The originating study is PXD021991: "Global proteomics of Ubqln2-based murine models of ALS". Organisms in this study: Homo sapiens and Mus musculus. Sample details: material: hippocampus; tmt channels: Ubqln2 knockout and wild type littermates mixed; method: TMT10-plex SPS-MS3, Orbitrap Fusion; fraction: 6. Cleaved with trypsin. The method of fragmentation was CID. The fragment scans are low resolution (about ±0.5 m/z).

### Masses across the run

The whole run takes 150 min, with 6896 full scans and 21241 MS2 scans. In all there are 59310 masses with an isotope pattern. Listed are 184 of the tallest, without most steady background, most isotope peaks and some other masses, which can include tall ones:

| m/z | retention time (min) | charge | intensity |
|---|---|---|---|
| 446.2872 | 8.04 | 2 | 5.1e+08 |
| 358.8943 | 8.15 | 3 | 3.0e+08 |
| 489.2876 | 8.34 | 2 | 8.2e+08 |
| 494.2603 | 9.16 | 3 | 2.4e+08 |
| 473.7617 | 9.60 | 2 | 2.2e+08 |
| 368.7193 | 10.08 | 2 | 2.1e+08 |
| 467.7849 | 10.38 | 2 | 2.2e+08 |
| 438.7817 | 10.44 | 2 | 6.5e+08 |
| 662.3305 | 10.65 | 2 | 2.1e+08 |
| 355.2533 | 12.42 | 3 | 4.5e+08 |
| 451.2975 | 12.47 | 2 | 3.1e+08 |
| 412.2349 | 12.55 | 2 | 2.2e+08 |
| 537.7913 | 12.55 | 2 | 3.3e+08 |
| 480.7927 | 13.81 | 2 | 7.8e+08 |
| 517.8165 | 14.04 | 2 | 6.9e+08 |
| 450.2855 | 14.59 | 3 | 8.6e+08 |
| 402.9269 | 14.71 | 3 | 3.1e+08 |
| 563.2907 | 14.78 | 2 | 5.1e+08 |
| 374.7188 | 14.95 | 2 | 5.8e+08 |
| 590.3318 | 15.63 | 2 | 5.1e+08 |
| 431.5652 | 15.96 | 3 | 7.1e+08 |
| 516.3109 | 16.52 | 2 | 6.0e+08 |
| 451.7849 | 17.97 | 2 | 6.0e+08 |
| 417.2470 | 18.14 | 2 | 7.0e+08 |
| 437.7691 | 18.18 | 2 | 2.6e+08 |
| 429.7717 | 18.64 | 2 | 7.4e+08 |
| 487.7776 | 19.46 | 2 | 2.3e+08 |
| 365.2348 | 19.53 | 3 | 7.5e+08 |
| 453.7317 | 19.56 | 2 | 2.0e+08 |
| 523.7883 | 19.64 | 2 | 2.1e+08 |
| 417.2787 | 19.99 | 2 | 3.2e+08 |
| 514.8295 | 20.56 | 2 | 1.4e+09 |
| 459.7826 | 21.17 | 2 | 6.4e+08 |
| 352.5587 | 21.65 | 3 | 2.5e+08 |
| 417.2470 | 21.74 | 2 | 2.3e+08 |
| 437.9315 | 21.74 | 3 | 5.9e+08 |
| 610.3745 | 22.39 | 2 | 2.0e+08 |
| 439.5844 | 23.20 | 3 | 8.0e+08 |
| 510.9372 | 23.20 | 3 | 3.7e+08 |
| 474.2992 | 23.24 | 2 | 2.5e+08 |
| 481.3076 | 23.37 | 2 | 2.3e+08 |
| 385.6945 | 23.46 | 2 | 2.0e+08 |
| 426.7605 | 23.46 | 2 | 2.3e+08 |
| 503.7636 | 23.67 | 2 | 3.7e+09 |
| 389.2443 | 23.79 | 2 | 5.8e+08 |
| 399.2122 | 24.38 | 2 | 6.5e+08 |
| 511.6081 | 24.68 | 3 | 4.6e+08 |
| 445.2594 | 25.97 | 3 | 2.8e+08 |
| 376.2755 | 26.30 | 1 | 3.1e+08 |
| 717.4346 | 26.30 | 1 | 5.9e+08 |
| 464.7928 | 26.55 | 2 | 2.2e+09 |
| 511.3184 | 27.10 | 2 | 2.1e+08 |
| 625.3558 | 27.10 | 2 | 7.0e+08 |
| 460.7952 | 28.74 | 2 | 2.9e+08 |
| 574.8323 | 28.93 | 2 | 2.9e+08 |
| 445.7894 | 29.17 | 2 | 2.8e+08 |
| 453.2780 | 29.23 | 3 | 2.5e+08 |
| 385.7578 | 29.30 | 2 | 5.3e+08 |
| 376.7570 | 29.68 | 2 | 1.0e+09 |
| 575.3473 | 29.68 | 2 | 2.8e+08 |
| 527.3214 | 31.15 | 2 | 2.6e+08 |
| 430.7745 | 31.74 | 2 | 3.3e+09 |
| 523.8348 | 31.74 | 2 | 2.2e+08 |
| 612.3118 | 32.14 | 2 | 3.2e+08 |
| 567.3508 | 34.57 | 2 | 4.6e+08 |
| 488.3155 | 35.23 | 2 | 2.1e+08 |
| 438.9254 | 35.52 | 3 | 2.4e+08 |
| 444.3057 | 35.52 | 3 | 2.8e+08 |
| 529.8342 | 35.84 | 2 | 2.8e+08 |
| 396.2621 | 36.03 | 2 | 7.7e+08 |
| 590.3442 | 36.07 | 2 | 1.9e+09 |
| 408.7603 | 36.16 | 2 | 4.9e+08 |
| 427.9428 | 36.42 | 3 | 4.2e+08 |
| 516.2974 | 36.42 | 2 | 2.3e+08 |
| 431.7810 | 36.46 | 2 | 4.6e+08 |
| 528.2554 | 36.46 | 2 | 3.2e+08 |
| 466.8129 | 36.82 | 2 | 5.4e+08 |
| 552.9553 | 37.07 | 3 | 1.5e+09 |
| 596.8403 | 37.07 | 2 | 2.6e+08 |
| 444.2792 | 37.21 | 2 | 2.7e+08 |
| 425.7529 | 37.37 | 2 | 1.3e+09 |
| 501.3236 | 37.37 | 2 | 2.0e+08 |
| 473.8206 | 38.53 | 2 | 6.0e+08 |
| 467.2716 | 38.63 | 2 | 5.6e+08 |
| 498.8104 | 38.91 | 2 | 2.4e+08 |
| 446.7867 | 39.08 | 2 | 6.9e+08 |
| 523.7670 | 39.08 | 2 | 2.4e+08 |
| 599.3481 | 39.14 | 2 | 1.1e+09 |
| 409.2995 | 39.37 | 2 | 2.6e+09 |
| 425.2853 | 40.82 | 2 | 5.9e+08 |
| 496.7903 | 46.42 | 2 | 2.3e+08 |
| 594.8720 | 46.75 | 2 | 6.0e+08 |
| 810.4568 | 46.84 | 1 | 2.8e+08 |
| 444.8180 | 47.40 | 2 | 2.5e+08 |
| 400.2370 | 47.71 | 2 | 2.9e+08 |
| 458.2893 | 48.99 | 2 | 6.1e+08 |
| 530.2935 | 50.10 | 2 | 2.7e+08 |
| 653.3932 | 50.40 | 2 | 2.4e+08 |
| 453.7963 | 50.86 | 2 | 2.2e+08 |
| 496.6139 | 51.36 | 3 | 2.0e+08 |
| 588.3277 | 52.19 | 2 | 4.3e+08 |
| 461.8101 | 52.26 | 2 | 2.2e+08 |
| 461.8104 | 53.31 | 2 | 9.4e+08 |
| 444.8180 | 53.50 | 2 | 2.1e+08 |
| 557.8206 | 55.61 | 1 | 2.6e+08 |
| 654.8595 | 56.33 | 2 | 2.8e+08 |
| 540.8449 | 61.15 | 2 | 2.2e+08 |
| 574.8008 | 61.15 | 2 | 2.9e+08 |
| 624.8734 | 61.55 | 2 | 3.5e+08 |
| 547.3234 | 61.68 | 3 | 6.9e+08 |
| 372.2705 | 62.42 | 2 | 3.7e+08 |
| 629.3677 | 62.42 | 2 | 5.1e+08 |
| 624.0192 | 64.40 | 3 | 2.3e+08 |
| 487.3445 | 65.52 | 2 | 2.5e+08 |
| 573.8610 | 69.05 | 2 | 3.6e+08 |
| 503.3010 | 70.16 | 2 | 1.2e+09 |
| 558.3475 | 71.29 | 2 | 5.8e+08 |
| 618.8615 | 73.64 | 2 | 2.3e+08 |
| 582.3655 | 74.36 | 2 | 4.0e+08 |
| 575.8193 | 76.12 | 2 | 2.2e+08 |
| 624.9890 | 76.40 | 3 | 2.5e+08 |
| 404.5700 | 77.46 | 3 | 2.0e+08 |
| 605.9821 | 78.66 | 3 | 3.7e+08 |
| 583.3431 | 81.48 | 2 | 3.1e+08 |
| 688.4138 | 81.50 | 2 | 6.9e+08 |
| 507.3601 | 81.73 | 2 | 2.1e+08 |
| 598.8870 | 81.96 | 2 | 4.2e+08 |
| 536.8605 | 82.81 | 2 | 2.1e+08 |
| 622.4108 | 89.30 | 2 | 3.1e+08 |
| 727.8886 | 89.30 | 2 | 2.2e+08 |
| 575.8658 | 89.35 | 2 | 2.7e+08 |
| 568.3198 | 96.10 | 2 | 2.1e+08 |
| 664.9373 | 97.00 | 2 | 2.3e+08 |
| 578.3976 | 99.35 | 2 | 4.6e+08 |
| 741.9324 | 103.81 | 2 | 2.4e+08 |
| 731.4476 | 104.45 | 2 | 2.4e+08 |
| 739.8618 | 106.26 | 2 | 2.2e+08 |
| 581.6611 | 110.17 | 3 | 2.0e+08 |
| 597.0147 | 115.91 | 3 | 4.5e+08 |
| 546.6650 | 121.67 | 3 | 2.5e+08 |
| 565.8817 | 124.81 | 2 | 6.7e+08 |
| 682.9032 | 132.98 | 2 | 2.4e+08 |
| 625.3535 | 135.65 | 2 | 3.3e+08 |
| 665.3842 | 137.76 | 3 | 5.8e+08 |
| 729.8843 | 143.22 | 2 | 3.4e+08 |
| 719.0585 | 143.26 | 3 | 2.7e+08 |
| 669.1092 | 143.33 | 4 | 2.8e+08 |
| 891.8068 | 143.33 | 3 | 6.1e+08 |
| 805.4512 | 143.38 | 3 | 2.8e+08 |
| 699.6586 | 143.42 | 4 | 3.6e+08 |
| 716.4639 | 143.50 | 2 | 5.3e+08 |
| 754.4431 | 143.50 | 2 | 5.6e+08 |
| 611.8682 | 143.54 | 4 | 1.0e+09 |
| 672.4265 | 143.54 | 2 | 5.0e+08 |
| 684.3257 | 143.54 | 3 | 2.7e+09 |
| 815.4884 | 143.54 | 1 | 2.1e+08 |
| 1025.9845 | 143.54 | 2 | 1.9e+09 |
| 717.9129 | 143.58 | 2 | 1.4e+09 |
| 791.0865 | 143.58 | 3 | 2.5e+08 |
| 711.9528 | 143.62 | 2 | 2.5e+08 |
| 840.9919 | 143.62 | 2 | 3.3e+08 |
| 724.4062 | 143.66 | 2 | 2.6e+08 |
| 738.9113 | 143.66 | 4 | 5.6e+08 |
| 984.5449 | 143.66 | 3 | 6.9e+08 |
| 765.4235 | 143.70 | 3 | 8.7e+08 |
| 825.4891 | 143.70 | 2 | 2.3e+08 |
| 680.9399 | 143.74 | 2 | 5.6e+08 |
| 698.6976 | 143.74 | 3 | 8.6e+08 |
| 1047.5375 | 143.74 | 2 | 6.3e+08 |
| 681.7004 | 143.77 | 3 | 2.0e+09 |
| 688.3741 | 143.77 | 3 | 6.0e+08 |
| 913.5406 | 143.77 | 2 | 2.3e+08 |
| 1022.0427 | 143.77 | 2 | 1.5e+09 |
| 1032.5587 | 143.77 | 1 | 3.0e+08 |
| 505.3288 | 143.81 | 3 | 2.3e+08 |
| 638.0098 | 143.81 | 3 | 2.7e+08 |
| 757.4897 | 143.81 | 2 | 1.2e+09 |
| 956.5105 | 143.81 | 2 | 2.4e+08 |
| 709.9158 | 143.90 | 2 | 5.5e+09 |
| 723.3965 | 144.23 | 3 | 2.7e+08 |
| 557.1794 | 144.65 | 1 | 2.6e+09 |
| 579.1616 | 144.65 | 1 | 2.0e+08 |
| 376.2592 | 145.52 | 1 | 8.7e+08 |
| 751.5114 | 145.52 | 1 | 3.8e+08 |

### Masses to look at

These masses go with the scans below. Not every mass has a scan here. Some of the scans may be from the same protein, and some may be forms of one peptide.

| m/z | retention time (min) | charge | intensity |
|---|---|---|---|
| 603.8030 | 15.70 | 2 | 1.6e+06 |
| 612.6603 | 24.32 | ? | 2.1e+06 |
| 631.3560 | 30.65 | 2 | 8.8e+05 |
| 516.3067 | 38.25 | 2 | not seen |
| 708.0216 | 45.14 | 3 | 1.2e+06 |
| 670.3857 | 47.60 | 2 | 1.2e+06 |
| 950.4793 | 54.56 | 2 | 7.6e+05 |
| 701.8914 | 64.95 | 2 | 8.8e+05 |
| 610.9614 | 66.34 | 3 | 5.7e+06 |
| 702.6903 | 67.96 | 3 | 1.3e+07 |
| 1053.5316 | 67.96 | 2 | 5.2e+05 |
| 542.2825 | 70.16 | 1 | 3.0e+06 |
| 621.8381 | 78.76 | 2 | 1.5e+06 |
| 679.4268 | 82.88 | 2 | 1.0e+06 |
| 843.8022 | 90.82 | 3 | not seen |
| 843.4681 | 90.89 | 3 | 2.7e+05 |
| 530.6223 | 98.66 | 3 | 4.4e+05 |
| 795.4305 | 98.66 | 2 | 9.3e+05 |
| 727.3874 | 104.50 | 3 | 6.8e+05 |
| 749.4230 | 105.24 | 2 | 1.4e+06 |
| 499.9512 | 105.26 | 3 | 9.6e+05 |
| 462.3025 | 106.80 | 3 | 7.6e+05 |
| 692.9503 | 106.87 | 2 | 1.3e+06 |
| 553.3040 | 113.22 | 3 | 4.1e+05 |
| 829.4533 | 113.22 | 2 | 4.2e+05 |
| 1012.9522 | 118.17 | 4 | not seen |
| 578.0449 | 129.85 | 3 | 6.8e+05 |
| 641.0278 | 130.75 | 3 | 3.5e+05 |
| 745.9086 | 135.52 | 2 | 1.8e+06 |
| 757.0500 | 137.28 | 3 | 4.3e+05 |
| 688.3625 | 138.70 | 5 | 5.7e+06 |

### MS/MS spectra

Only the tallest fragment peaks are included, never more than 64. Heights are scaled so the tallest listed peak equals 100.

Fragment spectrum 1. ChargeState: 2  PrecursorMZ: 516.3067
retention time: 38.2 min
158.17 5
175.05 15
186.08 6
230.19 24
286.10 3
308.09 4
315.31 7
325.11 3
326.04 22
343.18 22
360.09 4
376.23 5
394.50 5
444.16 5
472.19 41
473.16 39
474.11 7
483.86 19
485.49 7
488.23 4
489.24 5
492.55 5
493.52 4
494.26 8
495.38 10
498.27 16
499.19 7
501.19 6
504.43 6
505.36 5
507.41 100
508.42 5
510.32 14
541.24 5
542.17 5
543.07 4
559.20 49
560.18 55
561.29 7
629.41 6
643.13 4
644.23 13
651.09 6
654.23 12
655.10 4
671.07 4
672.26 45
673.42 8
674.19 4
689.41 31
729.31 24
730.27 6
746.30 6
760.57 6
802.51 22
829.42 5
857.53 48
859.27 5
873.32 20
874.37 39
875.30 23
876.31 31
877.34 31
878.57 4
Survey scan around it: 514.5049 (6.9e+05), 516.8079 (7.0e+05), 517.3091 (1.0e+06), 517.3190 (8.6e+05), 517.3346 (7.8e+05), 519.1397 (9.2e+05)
Annotated peaks: 175.05 is y1 | 360.09 is y3 | 473.16 is y4 | 560.18 is y5 | 689.41 is y6 | 343.18 is b1 | 472.19 is b2 | 559.20 is b3 | 672.26 is b4 | 729.31 is b5 | 857.53 is b6 | 286.10 is y2-NH3 | 541.24 is b3-H2O | 654.23 is b4-H2O | 444.16 is a2 | 829.42 is a6 | 507.41 is prec-H2O^2 | 474.11 is y4 iso1 | 561.29 is y5 iso1 | 655.10 is b4-H2O iso1 | 673.42 is b4 iso1 | 730.27 is b5 iso1
Best hit: [TMT6plex]-LESIGQR, 99%
Source protein: Phosphatidylinositol 3,4,5-trisphosphate-dependent Rac exchanger 1 protein (Prex1, Q69ZK0)

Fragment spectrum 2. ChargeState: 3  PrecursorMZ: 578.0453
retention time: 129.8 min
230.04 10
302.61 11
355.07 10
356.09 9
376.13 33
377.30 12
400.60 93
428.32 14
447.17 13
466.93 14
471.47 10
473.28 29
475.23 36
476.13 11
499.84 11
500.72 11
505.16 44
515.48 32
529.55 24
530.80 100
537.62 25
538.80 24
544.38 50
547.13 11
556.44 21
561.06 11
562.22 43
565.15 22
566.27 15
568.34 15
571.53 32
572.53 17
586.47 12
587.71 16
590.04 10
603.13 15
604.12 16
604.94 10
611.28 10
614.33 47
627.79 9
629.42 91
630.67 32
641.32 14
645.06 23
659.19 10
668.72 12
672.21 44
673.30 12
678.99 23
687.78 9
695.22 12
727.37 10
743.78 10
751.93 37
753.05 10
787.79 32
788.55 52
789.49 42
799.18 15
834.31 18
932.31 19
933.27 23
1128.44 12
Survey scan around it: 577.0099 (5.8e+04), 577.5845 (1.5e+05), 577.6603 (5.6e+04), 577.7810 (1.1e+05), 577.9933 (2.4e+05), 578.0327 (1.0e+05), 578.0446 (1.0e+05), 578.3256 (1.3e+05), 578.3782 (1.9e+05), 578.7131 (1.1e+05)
Annotated peaks: 376.13 is y1 | 475.23 is y2 | 604.12 is y3 | 302.61 is y3^2 | 530.80 is y5^2 | 630.67 is y7^2 | 695.22 is y8^2 | 672.21 is b4 | 1128.44 is b6 | 565.15 is b6^2 | 629.42 is b7^2 | 678.99 is b8^2 | 377.30 is y1 iso1 | 476.13 is y2 iso1 | 673.30 is b4 iso1
Best hit: [TMT6plex]-LETVVK[TMT6plex]EVK[TMT6plex], 65%
Source protein: Mis18-binding protein 1 (Mis18bp1, Q80WQ8), if the peptide is right

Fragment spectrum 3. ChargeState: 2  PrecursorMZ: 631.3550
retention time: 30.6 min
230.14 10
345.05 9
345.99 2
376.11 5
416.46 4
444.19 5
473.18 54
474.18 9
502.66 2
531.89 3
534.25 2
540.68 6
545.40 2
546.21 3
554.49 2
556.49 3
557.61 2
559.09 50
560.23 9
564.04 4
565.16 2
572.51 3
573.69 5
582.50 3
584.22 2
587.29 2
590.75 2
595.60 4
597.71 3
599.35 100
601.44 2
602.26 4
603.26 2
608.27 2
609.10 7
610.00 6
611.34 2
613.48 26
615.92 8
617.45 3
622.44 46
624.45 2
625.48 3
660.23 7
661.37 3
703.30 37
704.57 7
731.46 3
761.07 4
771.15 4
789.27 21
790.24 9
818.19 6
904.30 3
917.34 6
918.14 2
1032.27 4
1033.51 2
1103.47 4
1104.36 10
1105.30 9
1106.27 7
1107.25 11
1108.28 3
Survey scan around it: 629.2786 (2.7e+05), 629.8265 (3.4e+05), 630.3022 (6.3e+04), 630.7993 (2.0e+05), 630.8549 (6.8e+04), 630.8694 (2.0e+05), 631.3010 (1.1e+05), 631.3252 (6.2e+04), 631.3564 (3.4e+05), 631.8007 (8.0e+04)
Annotated peaks: 376.11 is y1 | 473.18 is y2 | 602.26 is y3 | 703.30 is y4 | 917.34 is y6 | 345.05 is b1 | 444.19 is b2 | 559.09 is b3 | 660.23 is b4 | 789.27 is b5 | 584.22 is y3-H2O | 771.15 is b5-H2O | 622.44 is prec-H2O^2 | 474.18 is y2 iso1 | 560.23 is b3 iso1 | 661.37 is b4 iso1 | 790.24 is b5 iso1 | 918.14 is y6 iso1
Best hit: [TMT6plex]-DVDTEPK[TMT6plex], 98%
Source protein: Formin-2 (Fmn2, Q9JL04)

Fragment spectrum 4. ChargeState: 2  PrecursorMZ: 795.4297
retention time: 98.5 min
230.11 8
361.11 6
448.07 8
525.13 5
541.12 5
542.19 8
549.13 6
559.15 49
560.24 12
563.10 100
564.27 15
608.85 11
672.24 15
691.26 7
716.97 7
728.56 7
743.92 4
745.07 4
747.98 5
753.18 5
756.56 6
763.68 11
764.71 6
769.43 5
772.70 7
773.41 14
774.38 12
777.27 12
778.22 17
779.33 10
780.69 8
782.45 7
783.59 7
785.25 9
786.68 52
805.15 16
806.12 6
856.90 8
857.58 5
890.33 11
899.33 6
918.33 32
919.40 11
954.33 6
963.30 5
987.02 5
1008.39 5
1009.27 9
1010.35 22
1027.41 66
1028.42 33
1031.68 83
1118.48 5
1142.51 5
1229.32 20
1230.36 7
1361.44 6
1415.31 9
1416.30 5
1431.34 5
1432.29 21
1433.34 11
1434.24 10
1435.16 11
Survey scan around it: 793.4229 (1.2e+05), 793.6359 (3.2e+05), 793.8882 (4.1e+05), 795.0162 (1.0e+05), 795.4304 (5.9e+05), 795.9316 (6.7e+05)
Annotated peaks: 559.15 is y5 | 672.24 is y6 | 785.25 is y7 | 899.33 is y8 | 1027.41 is y9 | 1142.51 is y10 | 1229.32 is y11 | 361.11 is b1 | 448.07 is b2 | 563.10 is b3 | 691.26 is b4 | 805.15 is b5 | 918.33 is b6 | 541.12 is y5-H2O | 542.19 is y5-NH3 | 1010.35 is y9-NH3 | 777.27 is a5 | 890.33 is a6 | 786.68 is prec-H2O^2 | 560.24 is y5 iso1 | 564.27 is b3 iso1 | 806.12 is b5 iso1 | 919.40 is b6 iso1 | 1028.42 is y9 iso1 | 1230.36 is y11 iso1
Best hit: [TMT6plex]-MSDQNIIPSVTR, 99%
Source protein: GRB10-interacting GYF protein 2 (Gigyf2, Q6Y7W8)

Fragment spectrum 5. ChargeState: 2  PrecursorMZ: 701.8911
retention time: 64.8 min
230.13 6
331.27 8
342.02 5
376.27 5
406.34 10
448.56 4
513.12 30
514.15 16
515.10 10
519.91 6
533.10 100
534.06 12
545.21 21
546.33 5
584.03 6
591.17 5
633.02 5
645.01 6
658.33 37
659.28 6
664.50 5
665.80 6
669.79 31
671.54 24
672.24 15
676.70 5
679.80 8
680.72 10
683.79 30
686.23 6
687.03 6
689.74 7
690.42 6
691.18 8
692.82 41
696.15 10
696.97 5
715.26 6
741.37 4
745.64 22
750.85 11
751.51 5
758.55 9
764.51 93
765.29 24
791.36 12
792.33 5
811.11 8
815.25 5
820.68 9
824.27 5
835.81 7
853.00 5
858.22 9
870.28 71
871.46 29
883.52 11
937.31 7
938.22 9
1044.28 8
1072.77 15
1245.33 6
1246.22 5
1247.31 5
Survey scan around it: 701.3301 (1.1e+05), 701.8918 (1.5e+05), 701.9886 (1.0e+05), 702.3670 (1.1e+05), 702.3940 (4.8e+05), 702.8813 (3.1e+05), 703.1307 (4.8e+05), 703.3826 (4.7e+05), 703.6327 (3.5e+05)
Annotated peaks: 533.10 is y5 | 858.22 is y8 | 331.27 is b1 | 545.21 is b3 | 658.33 is b4 | 870.28 is b6 | 1044.28 is b8 | 342.02 is y3-NH3 | 692.82 is prec-H2O^2 | 534.06 is y5 iso1 | 546.33 is b3 iso1 | 659.28 is b4 iso1 | 871.46 is b6 iso1
Best hit: [TMT6plex]-TTLLPDSSPSR, 98%
Source protein: NHS-like protein 1 (Nhsl1, Q8CAF4)

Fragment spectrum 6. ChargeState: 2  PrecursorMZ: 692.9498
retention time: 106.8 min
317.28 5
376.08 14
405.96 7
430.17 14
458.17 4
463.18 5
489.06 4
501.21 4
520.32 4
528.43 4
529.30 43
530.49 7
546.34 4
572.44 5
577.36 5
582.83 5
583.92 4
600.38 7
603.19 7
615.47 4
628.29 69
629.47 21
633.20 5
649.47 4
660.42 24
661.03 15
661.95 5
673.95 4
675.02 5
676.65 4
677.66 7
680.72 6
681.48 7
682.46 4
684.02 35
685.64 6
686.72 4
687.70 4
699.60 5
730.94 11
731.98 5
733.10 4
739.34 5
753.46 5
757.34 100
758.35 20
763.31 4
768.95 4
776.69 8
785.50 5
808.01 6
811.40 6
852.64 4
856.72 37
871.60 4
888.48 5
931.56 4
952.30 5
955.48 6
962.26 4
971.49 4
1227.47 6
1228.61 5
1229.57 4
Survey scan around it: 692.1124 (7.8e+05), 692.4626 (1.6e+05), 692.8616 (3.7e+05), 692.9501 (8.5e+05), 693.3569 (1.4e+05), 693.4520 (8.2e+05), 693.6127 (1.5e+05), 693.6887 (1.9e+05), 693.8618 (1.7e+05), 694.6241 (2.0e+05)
Annotated peaks: 376.08 is y1 | 546.34 is y3 | 603.19 is y4 | 660.42 is y5 | 757.34 is y6 | 856.72 is y7 | 955.48 is y8 | 317.28 is b1 | 430.17 is b2 | 529.30 is b3 | 628.29 is b4 | 501.21 is a3 | 600.38 is a4 | 684.02 is prec-H2O^2 | 530.49 is b3 iso1 | 629.47 is b4 iso1 | 758.35 is y6 iso1
Best hit: [TMT6plex]-SLVVPGGGIK[TMT6plex], 99%
Source protein: Gamma-soluble NSF attachment protein (Napg, Q9CWZ7)

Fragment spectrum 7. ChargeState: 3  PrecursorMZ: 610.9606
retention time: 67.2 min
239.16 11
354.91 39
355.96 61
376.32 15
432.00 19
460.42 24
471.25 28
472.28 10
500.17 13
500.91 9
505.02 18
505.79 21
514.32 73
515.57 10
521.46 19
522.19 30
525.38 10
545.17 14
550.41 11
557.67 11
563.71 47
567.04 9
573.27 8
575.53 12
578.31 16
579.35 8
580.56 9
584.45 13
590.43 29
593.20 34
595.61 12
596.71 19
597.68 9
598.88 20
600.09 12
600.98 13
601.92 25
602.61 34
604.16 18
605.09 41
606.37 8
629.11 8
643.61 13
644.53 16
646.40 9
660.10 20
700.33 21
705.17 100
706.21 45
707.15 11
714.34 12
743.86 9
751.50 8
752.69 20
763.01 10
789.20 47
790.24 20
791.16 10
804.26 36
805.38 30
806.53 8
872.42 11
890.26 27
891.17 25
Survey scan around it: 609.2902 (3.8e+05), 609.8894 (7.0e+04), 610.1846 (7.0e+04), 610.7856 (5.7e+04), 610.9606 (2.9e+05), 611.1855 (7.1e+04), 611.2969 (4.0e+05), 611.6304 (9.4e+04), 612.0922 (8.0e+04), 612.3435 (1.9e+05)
Annotated peaks: 432.00 is y3 | 545.17 is y4 | 705.17 is y5 | 804.26 is y6 | 471.25 is y7^2 | 522.19 is y8^2 | 743.86 is y12^2 | 660.10 is b4 | 789.20 is b5 | 890.26 is b6 | 514.32 is b7^2 | 563.71 is b8^2 | 643.61 is b9^2 | 700.33 is b10^2 | 605.09 is prec-H2O^3 | 706.21 is y5 iso1 | 790.24 is b5 iso1
Best hit: [TMT6plex]-DVSEETHVC[Carbamidomethyl]LPC[Carbamidomethyl]R, 99%
Source protein: Metabotropic glycine receptor (Gpr158, Q8C419)

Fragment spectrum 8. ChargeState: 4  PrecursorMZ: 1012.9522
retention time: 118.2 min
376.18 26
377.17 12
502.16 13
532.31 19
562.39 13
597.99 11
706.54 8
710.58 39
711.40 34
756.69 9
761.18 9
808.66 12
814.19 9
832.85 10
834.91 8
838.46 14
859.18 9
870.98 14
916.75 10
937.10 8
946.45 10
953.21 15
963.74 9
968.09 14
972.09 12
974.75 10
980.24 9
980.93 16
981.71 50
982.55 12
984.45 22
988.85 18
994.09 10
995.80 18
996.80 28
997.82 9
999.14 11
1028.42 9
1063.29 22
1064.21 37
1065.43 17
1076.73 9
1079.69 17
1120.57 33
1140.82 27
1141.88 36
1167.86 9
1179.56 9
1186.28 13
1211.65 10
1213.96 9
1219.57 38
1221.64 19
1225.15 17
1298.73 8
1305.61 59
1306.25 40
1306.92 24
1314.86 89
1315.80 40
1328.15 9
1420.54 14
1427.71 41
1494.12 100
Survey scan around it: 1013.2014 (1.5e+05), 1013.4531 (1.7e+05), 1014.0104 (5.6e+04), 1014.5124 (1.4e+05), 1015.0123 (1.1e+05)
Annotated peaks: 376.18 is y1 | 562.39 is y3 | 838.46 is y5 | 532.31 is y7^2 | 597.99 is y8^2 | 1420.54 is y10 | 999.14 is b17^2 | 1225.15 is y20-H3PO4^2 | 1306.25 is b23-H2O^2 | 1314.86 is b24-H3PO4^2 or b23^2 | 988.85 is prec-H3PO4^4
Best hit: [TMT6plex]-GPSSQEDESGGLEDS[Phospho]PDRGAC[Carbamidomethyl]STPEMPQFESVK[TMT6plex], 45%; [TMT6plex]-GPSS[Phospho]QEDESGGLEDSPDRGAC[Carbamidomethyl]STPEMPQFESVK[TMT6plex], 10%; [TMT6plex]-GPS[Phospho]SQEDESGGLEDSPDRGAC[Carbamidomethyl]STPEMPQFESVK[TMT6plex], 10%; [TMT6plex]-GPSSQEDES[Phospho]GGLEDSPDRGAC[Carbamidomethyl]STPEMPQFESVK[TMT6plex], 5%
Too few site-determining ions to place the modification firmly.
Source protein: Erythrocyte membrane protein band 4.1 like 1 (Epb41l1, E9PV14), if the peptide is right

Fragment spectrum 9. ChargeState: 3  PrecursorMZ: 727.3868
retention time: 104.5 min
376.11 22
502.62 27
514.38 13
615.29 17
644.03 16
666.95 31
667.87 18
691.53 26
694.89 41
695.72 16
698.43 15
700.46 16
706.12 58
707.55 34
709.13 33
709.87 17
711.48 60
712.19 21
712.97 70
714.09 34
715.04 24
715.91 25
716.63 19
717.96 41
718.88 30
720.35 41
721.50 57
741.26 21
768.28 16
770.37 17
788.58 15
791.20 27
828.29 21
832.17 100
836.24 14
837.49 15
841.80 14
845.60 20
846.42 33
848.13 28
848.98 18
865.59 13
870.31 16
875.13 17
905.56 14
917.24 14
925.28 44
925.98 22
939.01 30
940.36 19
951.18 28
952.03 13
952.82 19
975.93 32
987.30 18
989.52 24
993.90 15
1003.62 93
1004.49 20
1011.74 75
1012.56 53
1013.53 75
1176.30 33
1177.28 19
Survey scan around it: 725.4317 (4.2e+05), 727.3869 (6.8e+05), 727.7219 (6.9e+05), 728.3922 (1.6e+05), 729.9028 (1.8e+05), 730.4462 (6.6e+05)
Annotated peaks: 644.03 is y5 | 741.26 is y6 | 951.18 is y8 | 1176.30 is y10 | 666.95 is y11^2 | 875.13 is y14^2 | 925.28 is y15^2 | 848.13 is b5 | 502.62 is b6^2 | 615.29 is b8^2 | 720.35 is b10^2 | 846.42 is b13^2 | 939.01 is b14^2 | 1003.62 is b15^2 | 836.24 is y7-H2O | 987.30 is b6-NH3 | 721.50 is prec-H2O^3 | 848.98 is b5 iso1 | 952.03 is y8 iso1 | 1177.28 is y10 iso1
Best hit: [TMT6plex]-TTTWERPQPLPPGWER, 99%
Source protein: NEDD4-like E3 ubiquitin-protein ligase WWP1 (Wwp1, Q8BZZ3)

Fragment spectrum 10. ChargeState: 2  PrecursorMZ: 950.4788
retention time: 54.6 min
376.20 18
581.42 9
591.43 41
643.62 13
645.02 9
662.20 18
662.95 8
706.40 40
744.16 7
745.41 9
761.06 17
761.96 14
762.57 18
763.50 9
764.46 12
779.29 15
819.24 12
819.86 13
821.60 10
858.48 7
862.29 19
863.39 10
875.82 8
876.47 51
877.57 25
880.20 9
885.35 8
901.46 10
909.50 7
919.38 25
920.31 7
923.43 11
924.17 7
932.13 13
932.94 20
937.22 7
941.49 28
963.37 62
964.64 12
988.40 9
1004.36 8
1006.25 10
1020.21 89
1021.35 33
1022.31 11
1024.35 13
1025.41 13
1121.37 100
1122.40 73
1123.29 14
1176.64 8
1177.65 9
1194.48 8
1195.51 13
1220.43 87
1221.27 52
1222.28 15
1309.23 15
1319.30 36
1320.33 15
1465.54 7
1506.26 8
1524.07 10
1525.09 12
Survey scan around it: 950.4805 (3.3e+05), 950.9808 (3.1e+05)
Annotated peaks: 376.20 is y1 | 591.43 is y3 | 706.40 is y4 | 819.24 is y5 | 876.47 is y6 | 963.37 is y7 | 1020.21 is y8 | 1121.37 is y9 | 1220.43 is y10 | 1319.30 is y11 | 779.29 is b7 | 880.20 is b8 | 937.22 is b9 | 1024.35 is b10 | 1194.48 is b12 | 858.48 is y6-H2O | 662.20 is b6-H2O | 761.06 is b7-H2O | 862.29 is b8-H2O | 919.38 is b9-H2O | 1006.25 is b10-H2O | 941.49 is prec-H2O^2 | 863.39 is b8-H2O iso1 | 877.57 is y6 iso1 | 1021.35 is y8 iso1 | 1122.40 is y9 iso1 | 1221.27 is y10 iso1 | 1320.33 is y11 iso1
Best hit: YSNSEVVTGSGLDSQK[TMT6plex], 99%
Source protein: Cytoplasmic FMR1-interacting protein 2 (Cyfip2, Q5SQX6)

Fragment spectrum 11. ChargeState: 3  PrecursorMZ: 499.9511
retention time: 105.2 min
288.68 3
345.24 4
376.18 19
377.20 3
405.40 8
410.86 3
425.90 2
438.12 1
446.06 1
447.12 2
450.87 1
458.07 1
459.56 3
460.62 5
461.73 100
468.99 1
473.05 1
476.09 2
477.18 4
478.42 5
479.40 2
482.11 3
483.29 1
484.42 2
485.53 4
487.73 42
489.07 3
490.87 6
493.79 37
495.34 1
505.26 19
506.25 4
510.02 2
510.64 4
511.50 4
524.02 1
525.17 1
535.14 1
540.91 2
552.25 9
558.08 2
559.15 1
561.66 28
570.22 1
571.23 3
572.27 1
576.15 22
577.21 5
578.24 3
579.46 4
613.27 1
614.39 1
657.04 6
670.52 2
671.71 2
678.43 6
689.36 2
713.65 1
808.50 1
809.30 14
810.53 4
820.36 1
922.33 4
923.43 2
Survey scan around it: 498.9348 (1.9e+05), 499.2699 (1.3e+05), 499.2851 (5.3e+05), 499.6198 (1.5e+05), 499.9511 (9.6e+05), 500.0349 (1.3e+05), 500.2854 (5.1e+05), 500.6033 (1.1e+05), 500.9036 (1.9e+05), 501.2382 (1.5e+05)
Annotated peaks: 376.18 is y1 | 505.26 is y2 | 576.15 is y3 | 410.86 is y5^2 | 678.43 is b4 | 809.30 is b5 | 922.33 is b6 | 461.73 is b6^2 | 561.66 is b8^2 | 493.79 is prec-H2O^3 | 377.20 is y1 iso1 | 506.25 is y2 iso1 | 923.43 is b6 iso1
Best hit: [TMT6plex]-DAYVMIAEK[TMT6plex], 99%
Source protein: Phosphatidylinositol 3,4,5-trisphosphate-dependent Rac exchanger 1 protein (Prex1, Q69ZK0)

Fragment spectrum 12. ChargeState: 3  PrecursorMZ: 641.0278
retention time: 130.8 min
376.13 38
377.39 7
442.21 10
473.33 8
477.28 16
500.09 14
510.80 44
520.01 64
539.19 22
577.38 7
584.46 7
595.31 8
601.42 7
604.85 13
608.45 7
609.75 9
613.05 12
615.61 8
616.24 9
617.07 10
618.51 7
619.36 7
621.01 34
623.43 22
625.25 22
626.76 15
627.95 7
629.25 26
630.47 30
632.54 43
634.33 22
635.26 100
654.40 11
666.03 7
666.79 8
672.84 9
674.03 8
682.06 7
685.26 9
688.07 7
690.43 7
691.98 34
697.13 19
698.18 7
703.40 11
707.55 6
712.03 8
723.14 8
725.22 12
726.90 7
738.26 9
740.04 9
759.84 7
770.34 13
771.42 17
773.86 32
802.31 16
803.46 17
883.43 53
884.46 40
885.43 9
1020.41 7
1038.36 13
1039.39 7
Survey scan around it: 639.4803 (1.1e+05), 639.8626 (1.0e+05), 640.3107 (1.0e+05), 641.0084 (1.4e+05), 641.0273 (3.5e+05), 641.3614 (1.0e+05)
Annotated peaks: 376.13 is y1 | 539.19 is y2 | 654.40 is y3 | 1038.36 is y7 | 520.01 is y7^2 | 697.13 is y10^2 | 770.34 is b5 | 883.43 is b6 | 442.21 is b6^2 | 634.33 is b10^2 | 691.98 is b11^2 | 773.86 is b12^2 | 738.26 is y4-NH3 | 1020.41 is y7-H2O | 625.25 is b10-H2O^2 | 500.09 is a3 | 635.26 is prec-H2O^3 | 1039.39 is y7 iso1
Best hit: [TMT6plex]-LQGIEIPEGTDYK[TMT6plex], 98%
Source protein: Iron-sulfur cluster co-chaperone protein HscB (Hscb, Q8K3A0)

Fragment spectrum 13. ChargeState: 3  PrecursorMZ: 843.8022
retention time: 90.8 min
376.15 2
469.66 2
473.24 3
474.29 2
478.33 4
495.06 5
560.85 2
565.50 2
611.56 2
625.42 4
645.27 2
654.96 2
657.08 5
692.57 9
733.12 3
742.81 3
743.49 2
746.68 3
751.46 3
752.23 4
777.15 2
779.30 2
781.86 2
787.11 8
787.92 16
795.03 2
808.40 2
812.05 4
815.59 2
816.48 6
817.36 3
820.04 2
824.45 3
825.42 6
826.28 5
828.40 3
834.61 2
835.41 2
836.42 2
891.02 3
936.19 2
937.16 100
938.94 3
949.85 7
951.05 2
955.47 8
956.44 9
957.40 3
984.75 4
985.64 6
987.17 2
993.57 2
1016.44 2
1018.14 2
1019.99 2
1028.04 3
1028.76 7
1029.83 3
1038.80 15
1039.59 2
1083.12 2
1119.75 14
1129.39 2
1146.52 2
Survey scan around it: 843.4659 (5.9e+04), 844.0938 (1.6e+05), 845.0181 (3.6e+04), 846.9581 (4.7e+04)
Annotated peaks: 473.24 is y2 | 955.47 is y7 | 752.23 is b5
Best hit: [TMT6plex]-NHSPSPPVTPTSAAPNLASPK[TMT6plex] isolated at M+1, 35%
Source protein: NHS-like protein 1 (Nhsl1, Q8CAF4), if the peptide is right

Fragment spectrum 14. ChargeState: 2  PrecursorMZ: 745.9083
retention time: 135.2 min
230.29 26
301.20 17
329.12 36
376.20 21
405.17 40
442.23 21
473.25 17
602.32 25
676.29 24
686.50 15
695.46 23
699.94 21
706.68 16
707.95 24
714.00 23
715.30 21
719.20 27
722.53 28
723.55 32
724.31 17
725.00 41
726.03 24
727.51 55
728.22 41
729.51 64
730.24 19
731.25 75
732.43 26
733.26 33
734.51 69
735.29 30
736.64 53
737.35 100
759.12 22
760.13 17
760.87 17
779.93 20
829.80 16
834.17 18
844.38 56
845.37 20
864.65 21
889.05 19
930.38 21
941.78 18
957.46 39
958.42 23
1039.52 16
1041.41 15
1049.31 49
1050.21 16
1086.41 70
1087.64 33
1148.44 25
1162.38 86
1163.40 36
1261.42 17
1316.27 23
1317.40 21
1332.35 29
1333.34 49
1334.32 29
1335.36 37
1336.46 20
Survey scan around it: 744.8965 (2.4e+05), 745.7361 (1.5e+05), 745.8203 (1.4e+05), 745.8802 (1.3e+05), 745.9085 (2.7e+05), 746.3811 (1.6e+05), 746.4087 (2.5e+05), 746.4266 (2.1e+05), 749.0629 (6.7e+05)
Annotated peaks: 405.17 is y3 | 1049.31 is y8 | 1162.38 is y9 | 329.12 is b1 | 442.23 is b2 | 602.32 is b3 | 731.25 is b4 | 844.38 is b5 | 957.46 is b6 | 1086.41 is b7 | 301.20 is a1 | 736.64 is prec-H2O^2 | 732.43 is b4 iso1 | 845.37 is b5 iso1 | 958.42 is b6 iso1 | 1050.21 is y8 iso1 | 1163.40 is y9 iso1
Best hit: [TMT6plex]-VIC[Carbamidomethyl]ELLETER, 99%
Source protein: Rho guanine nucleotide exchange factor TIAM1 (Tiam1, Q60610)

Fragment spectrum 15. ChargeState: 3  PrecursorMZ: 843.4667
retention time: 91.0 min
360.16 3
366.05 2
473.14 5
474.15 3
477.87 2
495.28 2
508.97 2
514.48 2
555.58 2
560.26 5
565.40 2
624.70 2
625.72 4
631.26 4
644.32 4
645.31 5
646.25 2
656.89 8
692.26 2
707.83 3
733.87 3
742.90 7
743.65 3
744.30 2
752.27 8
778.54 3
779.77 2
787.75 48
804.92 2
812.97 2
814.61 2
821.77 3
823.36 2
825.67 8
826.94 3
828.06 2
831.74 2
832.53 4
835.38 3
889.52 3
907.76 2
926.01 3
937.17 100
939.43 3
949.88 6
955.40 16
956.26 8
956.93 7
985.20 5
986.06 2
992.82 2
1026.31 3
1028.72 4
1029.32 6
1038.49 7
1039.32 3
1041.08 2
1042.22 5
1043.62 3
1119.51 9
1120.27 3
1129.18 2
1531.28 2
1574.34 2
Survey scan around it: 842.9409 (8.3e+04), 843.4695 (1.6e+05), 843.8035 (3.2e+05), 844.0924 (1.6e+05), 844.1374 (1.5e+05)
Annotated peaks: 473.14 is y2 | 560.26 is y3 | 631.26 is y4 | 744.30 is y5 | 955.40 is y7 | 752.27 is b5 | 787.75 is b14^2 | 956.26 is y7 iso1
Best hit: [TMT6plex]-NHSPSPPVTPTSAAPNLASPK[TMT6plex], 99%
Source protein: NHS-like protein 1 (Nhsl1, Q8CAF4)

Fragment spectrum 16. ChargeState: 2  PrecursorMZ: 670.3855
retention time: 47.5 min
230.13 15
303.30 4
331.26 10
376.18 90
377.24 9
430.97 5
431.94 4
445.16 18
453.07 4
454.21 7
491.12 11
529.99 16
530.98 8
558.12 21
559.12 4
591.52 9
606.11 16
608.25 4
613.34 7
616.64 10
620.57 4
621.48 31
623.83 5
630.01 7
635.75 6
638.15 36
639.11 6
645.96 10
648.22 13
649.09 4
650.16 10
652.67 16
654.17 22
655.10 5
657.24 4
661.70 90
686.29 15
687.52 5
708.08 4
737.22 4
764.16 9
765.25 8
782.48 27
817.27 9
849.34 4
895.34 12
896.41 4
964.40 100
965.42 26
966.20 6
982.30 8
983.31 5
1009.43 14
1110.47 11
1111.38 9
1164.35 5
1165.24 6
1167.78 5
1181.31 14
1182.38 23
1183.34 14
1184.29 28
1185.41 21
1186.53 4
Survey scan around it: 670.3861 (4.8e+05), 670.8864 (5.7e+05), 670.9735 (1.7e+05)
Annotated peaks: 376.18 is y1 | 491.12 is y2 | 654.17 is y3 | 895.34 is y5 | 1009.43 is y6 | 331.26 is b1 | 445.16 is b2 | 558.12 is b3 | 686.29 is b4 | 849.34 is b5 | 964.40 is b6 | 661.70 is prec-H2O^2 | 377.24 is y1 iso1 | 559.12 is b3 iso1 | 655.10 is y3 iso1 | 896.41 is y5 iso1 | 965.42 is b6 iso1
Best hit: [TMT6plex]-TNIQYDK[TMT6plex], 99%
Source protein: Anoctamin-3 (Ano3, A2AHL1)

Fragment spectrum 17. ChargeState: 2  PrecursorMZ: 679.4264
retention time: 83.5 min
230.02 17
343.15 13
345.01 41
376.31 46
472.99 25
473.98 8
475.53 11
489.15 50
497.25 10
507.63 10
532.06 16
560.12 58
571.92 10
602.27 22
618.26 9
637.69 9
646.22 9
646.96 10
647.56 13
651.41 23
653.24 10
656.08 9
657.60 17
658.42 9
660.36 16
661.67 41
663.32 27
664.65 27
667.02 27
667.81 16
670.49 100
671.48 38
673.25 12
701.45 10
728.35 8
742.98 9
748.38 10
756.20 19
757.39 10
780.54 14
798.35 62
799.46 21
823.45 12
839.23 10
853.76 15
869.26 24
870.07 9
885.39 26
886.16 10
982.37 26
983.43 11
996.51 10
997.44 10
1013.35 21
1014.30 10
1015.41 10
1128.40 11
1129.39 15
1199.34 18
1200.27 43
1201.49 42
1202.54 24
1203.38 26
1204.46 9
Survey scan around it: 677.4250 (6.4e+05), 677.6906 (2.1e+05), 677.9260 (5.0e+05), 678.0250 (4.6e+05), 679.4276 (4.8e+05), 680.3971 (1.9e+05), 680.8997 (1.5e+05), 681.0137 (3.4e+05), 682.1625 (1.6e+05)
Annotated peaks: 489.15 is y2 | 602.27 is y3 | 701.45 is y4 | 798.35 is y5 | 885.39 is y6 | 1013.35 is y7 | 345.01 is b1 | 472.99 is b2 | 560.12 is b3 | 756.20 is b5 | 869.26 is b6 | 982.37 is b7 | 532.06 is a3 | 670.49 is prec-H2O^2 | 473.98 is b2 iso1 | 757.39 is b5 iso1 | 799.46 is y5 iso1 | 870.07 is b6 iso1 | 983.43 is b7 iso1 | 1014.30 is y7 iso1
Best hit: [TMT6plex]-DQSPVILK[TMT6plex], 99%
Source protein: Erythrocyte membrane protein band 4.1 like 1 (Epb41l1, E9PV14)

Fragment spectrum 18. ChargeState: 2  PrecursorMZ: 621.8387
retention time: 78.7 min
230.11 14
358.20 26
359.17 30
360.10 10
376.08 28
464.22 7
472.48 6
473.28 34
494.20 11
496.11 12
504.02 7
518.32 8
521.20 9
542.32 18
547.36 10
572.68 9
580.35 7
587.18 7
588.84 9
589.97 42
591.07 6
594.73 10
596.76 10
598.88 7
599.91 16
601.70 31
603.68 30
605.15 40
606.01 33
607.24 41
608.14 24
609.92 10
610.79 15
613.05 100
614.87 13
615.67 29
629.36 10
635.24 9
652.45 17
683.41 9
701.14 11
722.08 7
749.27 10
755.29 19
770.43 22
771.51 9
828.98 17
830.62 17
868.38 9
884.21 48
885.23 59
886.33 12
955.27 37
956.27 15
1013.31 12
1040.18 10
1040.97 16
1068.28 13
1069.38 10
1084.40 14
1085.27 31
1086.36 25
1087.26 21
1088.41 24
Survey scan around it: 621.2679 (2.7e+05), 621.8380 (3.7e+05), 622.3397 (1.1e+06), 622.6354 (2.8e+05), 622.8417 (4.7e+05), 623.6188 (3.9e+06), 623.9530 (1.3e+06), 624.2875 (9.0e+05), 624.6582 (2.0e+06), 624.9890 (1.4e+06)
Annotated peaks: 359.17 is y3 | 635.24 is y5 | 722.08 is y6 | 885.23 is y7 | 358.20 is b1 | 521.20 is b2 | 755.29 is b4 | 884.21 is b5 | 955.27 is b6 | 1068.28 is b7 | 504.02 is b2-NH3 | 580.35 is a3 | 613.05 is prec-H2O^2 | 360.10 is y3 iso1 | 886.33 is y7 iso1 | 956.27 is b6 iso1 | 1069.38 is b7 iso1
Best hit: [TMT6plex]-QYSFEALR, 99%
Source protein: Volume-regulated anion channel subunit LRRC8B (Lrrc8b, Q5DU41)

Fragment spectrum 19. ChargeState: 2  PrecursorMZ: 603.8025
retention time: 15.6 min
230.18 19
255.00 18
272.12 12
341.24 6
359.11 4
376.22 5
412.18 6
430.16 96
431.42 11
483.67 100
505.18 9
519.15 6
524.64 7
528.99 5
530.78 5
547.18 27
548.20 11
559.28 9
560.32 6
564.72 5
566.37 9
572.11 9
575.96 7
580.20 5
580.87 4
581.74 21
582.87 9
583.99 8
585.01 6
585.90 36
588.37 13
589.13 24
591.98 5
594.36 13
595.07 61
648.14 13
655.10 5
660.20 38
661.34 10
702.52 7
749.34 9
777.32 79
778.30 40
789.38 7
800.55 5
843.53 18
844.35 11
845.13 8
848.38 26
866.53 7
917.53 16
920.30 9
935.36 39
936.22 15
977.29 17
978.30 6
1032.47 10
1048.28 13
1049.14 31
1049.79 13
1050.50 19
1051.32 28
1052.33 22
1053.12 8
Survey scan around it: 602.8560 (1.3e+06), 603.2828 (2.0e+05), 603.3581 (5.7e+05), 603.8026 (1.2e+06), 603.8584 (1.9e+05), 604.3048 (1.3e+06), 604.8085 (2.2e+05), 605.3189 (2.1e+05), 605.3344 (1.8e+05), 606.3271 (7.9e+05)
Annotated peaks: 272.12 is y2 | 359.11 is y3 | 430.16 is y4 | 559.28 is y5 | 660.20 is y6 | 789.38 is y7 | 920.30 is y8 | 547.18 is b3 | 648.14 is b4 | 777.32 is b5 | 848.38 is b6 | 935.36 is b7 | 1032.47 is b8 | 255.00 is y2-NH3 | 341.24 is y3-H2O | 412.18 is y4-H2O | 519.15 is a3 | 749.34 is a5 | 595.07 is prec-H2O^2 | 548.20 is b3 iso1 | 661.34 is y6 iso1 | 778.30 is b5 iso1 | 936.22 is b7 iso1
Best hit: [TMT6plex]-GMETEASPR, 99%
Source protein: Rho guanine nucleotide exchange factor TIAM1 (Tiam1, Q60610)

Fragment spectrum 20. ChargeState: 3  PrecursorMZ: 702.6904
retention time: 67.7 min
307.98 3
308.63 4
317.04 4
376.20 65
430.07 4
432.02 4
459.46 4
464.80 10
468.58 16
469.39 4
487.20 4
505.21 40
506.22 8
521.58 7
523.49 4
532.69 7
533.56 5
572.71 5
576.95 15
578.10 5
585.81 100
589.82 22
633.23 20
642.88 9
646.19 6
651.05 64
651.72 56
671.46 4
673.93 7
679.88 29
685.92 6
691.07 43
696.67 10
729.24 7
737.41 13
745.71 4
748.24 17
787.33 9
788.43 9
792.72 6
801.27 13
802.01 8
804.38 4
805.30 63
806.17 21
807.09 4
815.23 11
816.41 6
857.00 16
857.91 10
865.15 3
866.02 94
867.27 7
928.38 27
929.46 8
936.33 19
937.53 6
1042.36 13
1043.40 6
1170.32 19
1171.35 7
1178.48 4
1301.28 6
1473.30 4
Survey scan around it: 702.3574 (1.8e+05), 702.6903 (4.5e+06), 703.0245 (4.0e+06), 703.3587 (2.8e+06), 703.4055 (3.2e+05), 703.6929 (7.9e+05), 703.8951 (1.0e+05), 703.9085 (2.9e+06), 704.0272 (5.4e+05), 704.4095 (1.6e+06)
Annotated peaks: 376.20 is y1 | 505.21 is y2 | 633.23 is y3 | 317.04 is y3^2 | 748.24 is y4 | 805.30 is y5 | 936.33 is y6 | 468.58 is y6^2 | 532.69 is y7^2 | 1178.48 is y8 | 589.82 is y8^2 | 646.19 is y9^2 | 815.23 is b5 | 928.38 is b6 | 464.80 is b6^2 | 1042.36 is b7 | 521.58 is b7^2 | 1170.32 is b8 | 585.81 is b8^2 | 651.05 is b9^2 | 679.88 is b10^2 | 737.41 is b11^2 | 801.27 is b12^2 | 866.02 is b13^2 | 487.20 is y2-H2O | 576.95 is b8-H2O^2 | 857.00 is b13-H2O^2 | 430.07 is a2 | 787.33 is y5-H2O or a5 | 696.67 is prec-H2O^3 | 506.22 is y2 iso1 | 806.17 is y5 iso1 | 816.41 is b5 iso1 | 929.46 is b6 iso1 | 1043.40 is b7 iso1 | 1171.35 is b8 iso1
Best hit: [TMT6plex]-VENENLNQMGDQEK[TMT6plex], 99%
Source protein: Metabotropic glycine receptor (Gpr158, Q8C419)

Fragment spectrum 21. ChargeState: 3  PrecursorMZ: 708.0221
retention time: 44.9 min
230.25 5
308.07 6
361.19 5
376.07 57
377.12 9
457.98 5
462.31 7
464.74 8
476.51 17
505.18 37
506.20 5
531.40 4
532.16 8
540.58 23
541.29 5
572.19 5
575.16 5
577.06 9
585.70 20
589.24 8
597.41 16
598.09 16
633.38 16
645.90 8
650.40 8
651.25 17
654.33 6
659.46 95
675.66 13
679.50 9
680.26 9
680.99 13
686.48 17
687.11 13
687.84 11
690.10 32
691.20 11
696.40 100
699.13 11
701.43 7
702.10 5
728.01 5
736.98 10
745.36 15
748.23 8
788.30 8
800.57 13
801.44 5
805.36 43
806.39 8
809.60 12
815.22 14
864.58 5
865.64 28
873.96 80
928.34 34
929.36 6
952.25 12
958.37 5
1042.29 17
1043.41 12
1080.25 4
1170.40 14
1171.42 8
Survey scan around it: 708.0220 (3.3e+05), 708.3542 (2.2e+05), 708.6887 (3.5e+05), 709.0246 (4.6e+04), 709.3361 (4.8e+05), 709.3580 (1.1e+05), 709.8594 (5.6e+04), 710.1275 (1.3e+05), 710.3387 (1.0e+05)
Against scan 20, the neutral mass is about 16.00 Da heavier. Shared peaks include scan 20's b6^2, b7, b8, b8^2, y1, y2, y4 and y5. Moved by the same mass, divided by the ion's charge: scan 20's b9^2 to 659.46, b10^2 to 687.84, b11^2 to 745.36, b12^2 to 809.60, b13^2 to 873.96.
Annotated peaks: 376.07 is y1 | 505.18 is y2 | 748.23 is y4 | 805.36 is y5 | 952.25 is y6 | 476.51 is y6^2 | 1080.25 is y7 | 540.58 is y7^2 | 598.09 is y8^2 | 654.33 is y9^2 | 457.98 is b2 | 572.19 is b3 | 815.22 is b5 | 928.34 is b6 | 464.74 is b6^2 | 1042.29 is b7 | 1170.40 is b8 | 585.70 is b8^2 | 659.46 is b9^2 | 687.84 is b10^2 | 745.36 is b11^2 | 809.60 is b12^2 | 873.96 is b13^2 | 788.30 is y5-NH3 | 650.40 is b9-H2O^2 | 377.12 is y1 iso1 | 506.20 is y2 iso1 | 806.39 is y5 iso1 | 929.36 is b6 iso1 | 1043.41 is b7 iso1 | 1171.42 is b8 iso1
Best hit: [TMT6plex]-VENENLNQM[Oxidation]GDQEK[TMT6plex], 99%
Source protein: Metabotropic glycine receptor (Gpr158, Q8C419)

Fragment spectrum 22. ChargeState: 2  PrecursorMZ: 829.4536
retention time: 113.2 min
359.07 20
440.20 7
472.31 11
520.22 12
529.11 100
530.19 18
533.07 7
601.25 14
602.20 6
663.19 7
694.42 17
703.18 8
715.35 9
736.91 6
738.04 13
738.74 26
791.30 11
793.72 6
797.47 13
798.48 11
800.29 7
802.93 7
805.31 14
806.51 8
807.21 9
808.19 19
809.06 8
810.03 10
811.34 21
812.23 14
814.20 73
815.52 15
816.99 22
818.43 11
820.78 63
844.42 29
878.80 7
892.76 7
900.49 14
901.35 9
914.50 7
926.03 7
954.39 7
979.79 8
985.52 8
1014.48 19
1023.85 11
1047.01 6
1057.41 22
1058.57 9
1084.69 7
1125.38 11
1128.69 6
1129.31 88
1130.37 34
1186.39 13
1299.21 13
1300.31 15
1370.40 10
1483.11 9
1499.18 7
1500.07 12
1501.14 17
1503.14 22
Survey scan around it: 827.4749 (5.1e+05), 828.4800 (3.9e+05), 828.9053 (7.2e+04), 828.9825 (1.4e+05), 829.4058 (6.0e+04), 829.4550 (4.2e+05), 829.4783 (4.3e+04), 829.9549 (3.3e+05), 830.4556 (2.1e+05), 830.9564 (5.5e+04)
Annotated peaks: 814.20 is y7 | 1057.41 is y9 | 1186.39 is y10 | 359.07 is b1 | 601.25 is b3 | 715.35 is b4 | 844.42 is b5 | 1014.48 is b7 | 1129.31 is b8 | 1370.40 is b10 | 472.31 is b2 or y8^2 | 529.11 is y4 or y9^2 | 820.78 is prec-H2O^2 | 602.20 is b3 iso1 | 1058.57 is y9 iso1 | 1130.37 is b8 iso1
Best hit: [TMT6plex]-EIENEGLDIQLR, 99%
Source protein: Protein diaphanous homolog 2 (Diaph2, O70566)

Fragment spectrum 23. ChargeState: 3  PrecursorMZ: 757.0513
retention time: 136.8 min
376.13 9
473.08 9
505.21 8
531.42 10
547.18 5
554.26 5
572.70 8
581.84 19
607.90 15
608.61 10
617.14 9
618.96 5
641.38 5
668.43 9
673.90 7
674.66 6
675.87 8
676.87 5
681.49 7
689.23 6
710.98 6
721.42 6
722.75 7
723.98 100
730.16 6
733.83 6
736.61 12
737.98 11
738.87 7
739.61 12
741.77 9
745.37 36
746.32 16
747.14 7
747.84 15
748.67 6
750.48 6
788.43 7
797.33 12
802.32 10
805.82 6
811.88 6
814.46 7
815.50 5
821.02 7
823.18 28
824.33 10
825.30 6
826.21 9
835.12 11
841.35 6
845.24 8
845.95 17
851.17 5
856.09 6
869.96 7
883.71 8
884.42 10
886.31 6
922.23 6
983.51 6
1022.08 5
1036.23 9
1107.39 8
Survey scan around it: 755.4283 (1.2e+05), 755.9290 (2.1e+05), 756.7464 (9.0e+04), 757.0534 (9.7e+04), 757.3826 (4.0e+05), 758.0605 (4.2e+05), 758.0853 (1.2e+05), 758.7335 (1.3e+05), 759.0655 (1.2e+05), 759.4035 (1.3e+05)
Annotated peaks: 547.18 is y4 | 823.18 is y6 | 1107.39 is y9 | 554.26 is y9^2 | 641.38 is b4 | 531.42 is b7^2 | 581.84 is b8^2 | 723.98 is b11^2 | 797.33 is b12^2 | 983.51 is b15^2 | 608.61 is b9-H2O^2 | 824.33 is y6 iso1
Best hit: [TMT6plex]-AVQLYQ[Deamidated]QTANVFENEER, 35%; [TMT6plex]-AVQLYQQ[Deamidated]TANVFENEER, 30%; [TMT6plex]-AVQ[Deamidated]LYQQTANVFENEER, 25%
Too few site-determining ions to place the modification firmly.
Source protein: Gamma-soluble NSF attachment protein (Napg, Q9CWZ7)

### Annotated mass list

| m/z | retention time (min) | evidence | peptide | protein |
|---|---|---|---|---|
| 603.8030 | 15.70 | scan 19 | [TMT6plex]-GMETEASPR | Tiam1 |
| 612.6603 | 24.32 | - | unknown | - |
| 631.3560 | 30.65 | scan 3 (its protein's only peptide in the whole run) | [TMT6plex]-DVDTEPK[TMT6plex] | Fmn2 (rests on one peptide) |
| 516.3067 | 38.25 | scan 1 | [TMT6plex]-LESIGQR | Prex1 |
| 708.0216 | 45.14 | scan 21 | [TMT6plex]-VENENLNQM[Oxidation]GDQEK[TMT6plex] | Gpr158 |
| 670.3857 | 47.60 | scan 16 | [TMT6plex]-TNIQYDK[TMT6plex] | Ano3 |
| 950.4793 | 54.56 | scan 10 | YSNSEVVTGSGLDSQK[TMT6plex] | Cyfip2 |
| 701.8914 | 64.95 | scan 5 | [TMT6plex]-TTLLPDSSPSR | Nhsl1 |
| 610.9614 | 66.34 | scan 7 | [TMT6plex]-DVSEETHVC[Carbamidomethyl]LPC[Carbamidomethyl]R | Gpr158 |
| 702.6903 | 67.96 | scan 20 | [TMT6plex]-VENENLNQMGDQEK[TMT6plex] | Gpr158 |
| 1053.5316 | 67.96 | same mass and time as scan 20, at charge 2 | [TMT6plex]-VENENLNQMGDQEK[TMT6plex] | Gpr158 |
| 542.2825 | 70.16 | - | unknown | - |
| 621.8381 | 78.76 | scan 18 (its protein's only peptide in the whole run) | [TMT6plex]-QYSFEALR | Lrrc8b (rests on one peptide) |
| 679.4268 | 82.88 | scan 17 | [TMT6plex]-DQSPVILK[TMT6plex] | Epb41l1 |
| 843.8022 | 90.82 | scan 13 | [TMT6plex]-NHSPSPPVTPTSAAPNLASPK[TMT6plex] isolated at M+1 (only a guess) | Nhsl1, if the peptide is right |
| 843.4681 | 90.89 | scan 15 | [TMT6plex]-NHSPSPPVTPTSAAPNLASPK[TMT6plex] | Nhsl1 |
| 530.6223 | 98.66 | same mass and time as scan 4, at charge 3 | [TMT6plex]-MSDQNIIPSVTR | Gigyf2 |
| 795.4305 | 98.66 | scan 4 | [TMT6plex]-MSDQNIIPSVTR | Gigyf2 |
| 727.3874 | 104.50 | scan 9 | [TMT6plex]-TTTWERPQPLPPGWER | Wwp1 |
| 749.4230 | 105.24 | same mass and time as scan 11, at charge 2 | [TMT6plex]-DAYVMIAEK[TMT6plex] | Prex1 |
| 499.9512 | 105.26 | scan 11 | [TMT6plex]-DAYVMIAEK[TMT6plex] | Prex1 |
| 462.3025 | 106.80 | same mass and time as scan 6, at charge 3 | [TMT6plex]-SLVVPGGGIK[TMT6plex] | Napg |
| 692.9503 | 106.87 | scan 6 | [TMT6plex]-SLVVPGGGIK[TMT6plex] | Napg |
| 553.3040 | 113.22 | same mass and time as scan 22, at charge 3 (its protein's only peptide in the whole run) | [TMT6plex]-EIENEGLDIQLR | Diaph2 (rests on one peptide) |
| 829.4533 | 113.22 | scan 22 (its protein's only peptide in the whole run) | [TMT6plex]-EIENEGLDIQLR | Diaph2 (rests on one peptide) |
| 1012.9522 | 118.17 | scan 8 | [TMT6plex]-GPSSQEDESGGLEDS[Phospho]PDRGAC[Carbamidomethyl]STPEMPQFESVK[TMT6plex] (only a guess) | Epb41l1, if the peptide is right |
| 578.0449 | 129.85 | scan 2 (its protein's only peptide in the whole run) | [TMT6plex]-LETVVK[TMT6plex]EVK[TMT6plex] (uncertain) | Mis18bp1, if the peptide is right (rests on one peptide) |
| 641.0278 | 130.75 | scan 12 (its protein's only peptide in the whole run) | [TMT6plex]-LQGIEIPEGTDYK[TMT6plex] | Hscb (rests on one peptide) |
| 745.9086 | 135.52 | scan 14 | [TMT6plex]-VIC[Carbamidomethyl]ELLETER | Tiam1 |
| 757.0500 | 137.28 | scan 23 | [TMT6plex]-AVQLYQ[Deamidated]QTANVFENEER (site uncertain) | Napg |
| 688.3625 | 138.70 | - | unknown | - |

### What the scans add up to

- Scans 1 and 11: 2 peptides of Phosphatidylinositol 3,4,5-trisphosphate-dependent Rac exchanger 1 protein (Prex1, Q69ZK0). These scans cover residues 399-407 and 917-923 of its 1650 residues.
- Scans 5 and 15: 2 peptides of NHS-like protein 1 (Nhsl1, Q8CAF4). These scans cover residues 1169-1179 and 1371-1391 of its 1587 residues. Scan 13 may belong here too.
- Scans 6 and 23: 2 peptides of Gamma-soluble NSF attachment protein (Napg, Q9CWZ7). These scans cover residues 133-149 and 272-281 of its 312 residues.
- Scans 7, 20 and 21: 2 peptides of Metabotropic glycine receptor (Gpr158, Q8C419). These scans cover residues 384-396 and 1123-1136 of its 1200 residues.
- Scans 14 and 19: 2 peptides of Rho guanine nucleotide exchange factor TIAM1 (Tiam1, Q60610). These scans cover residues 213-221 and 1044-1053 of its 1591 residues.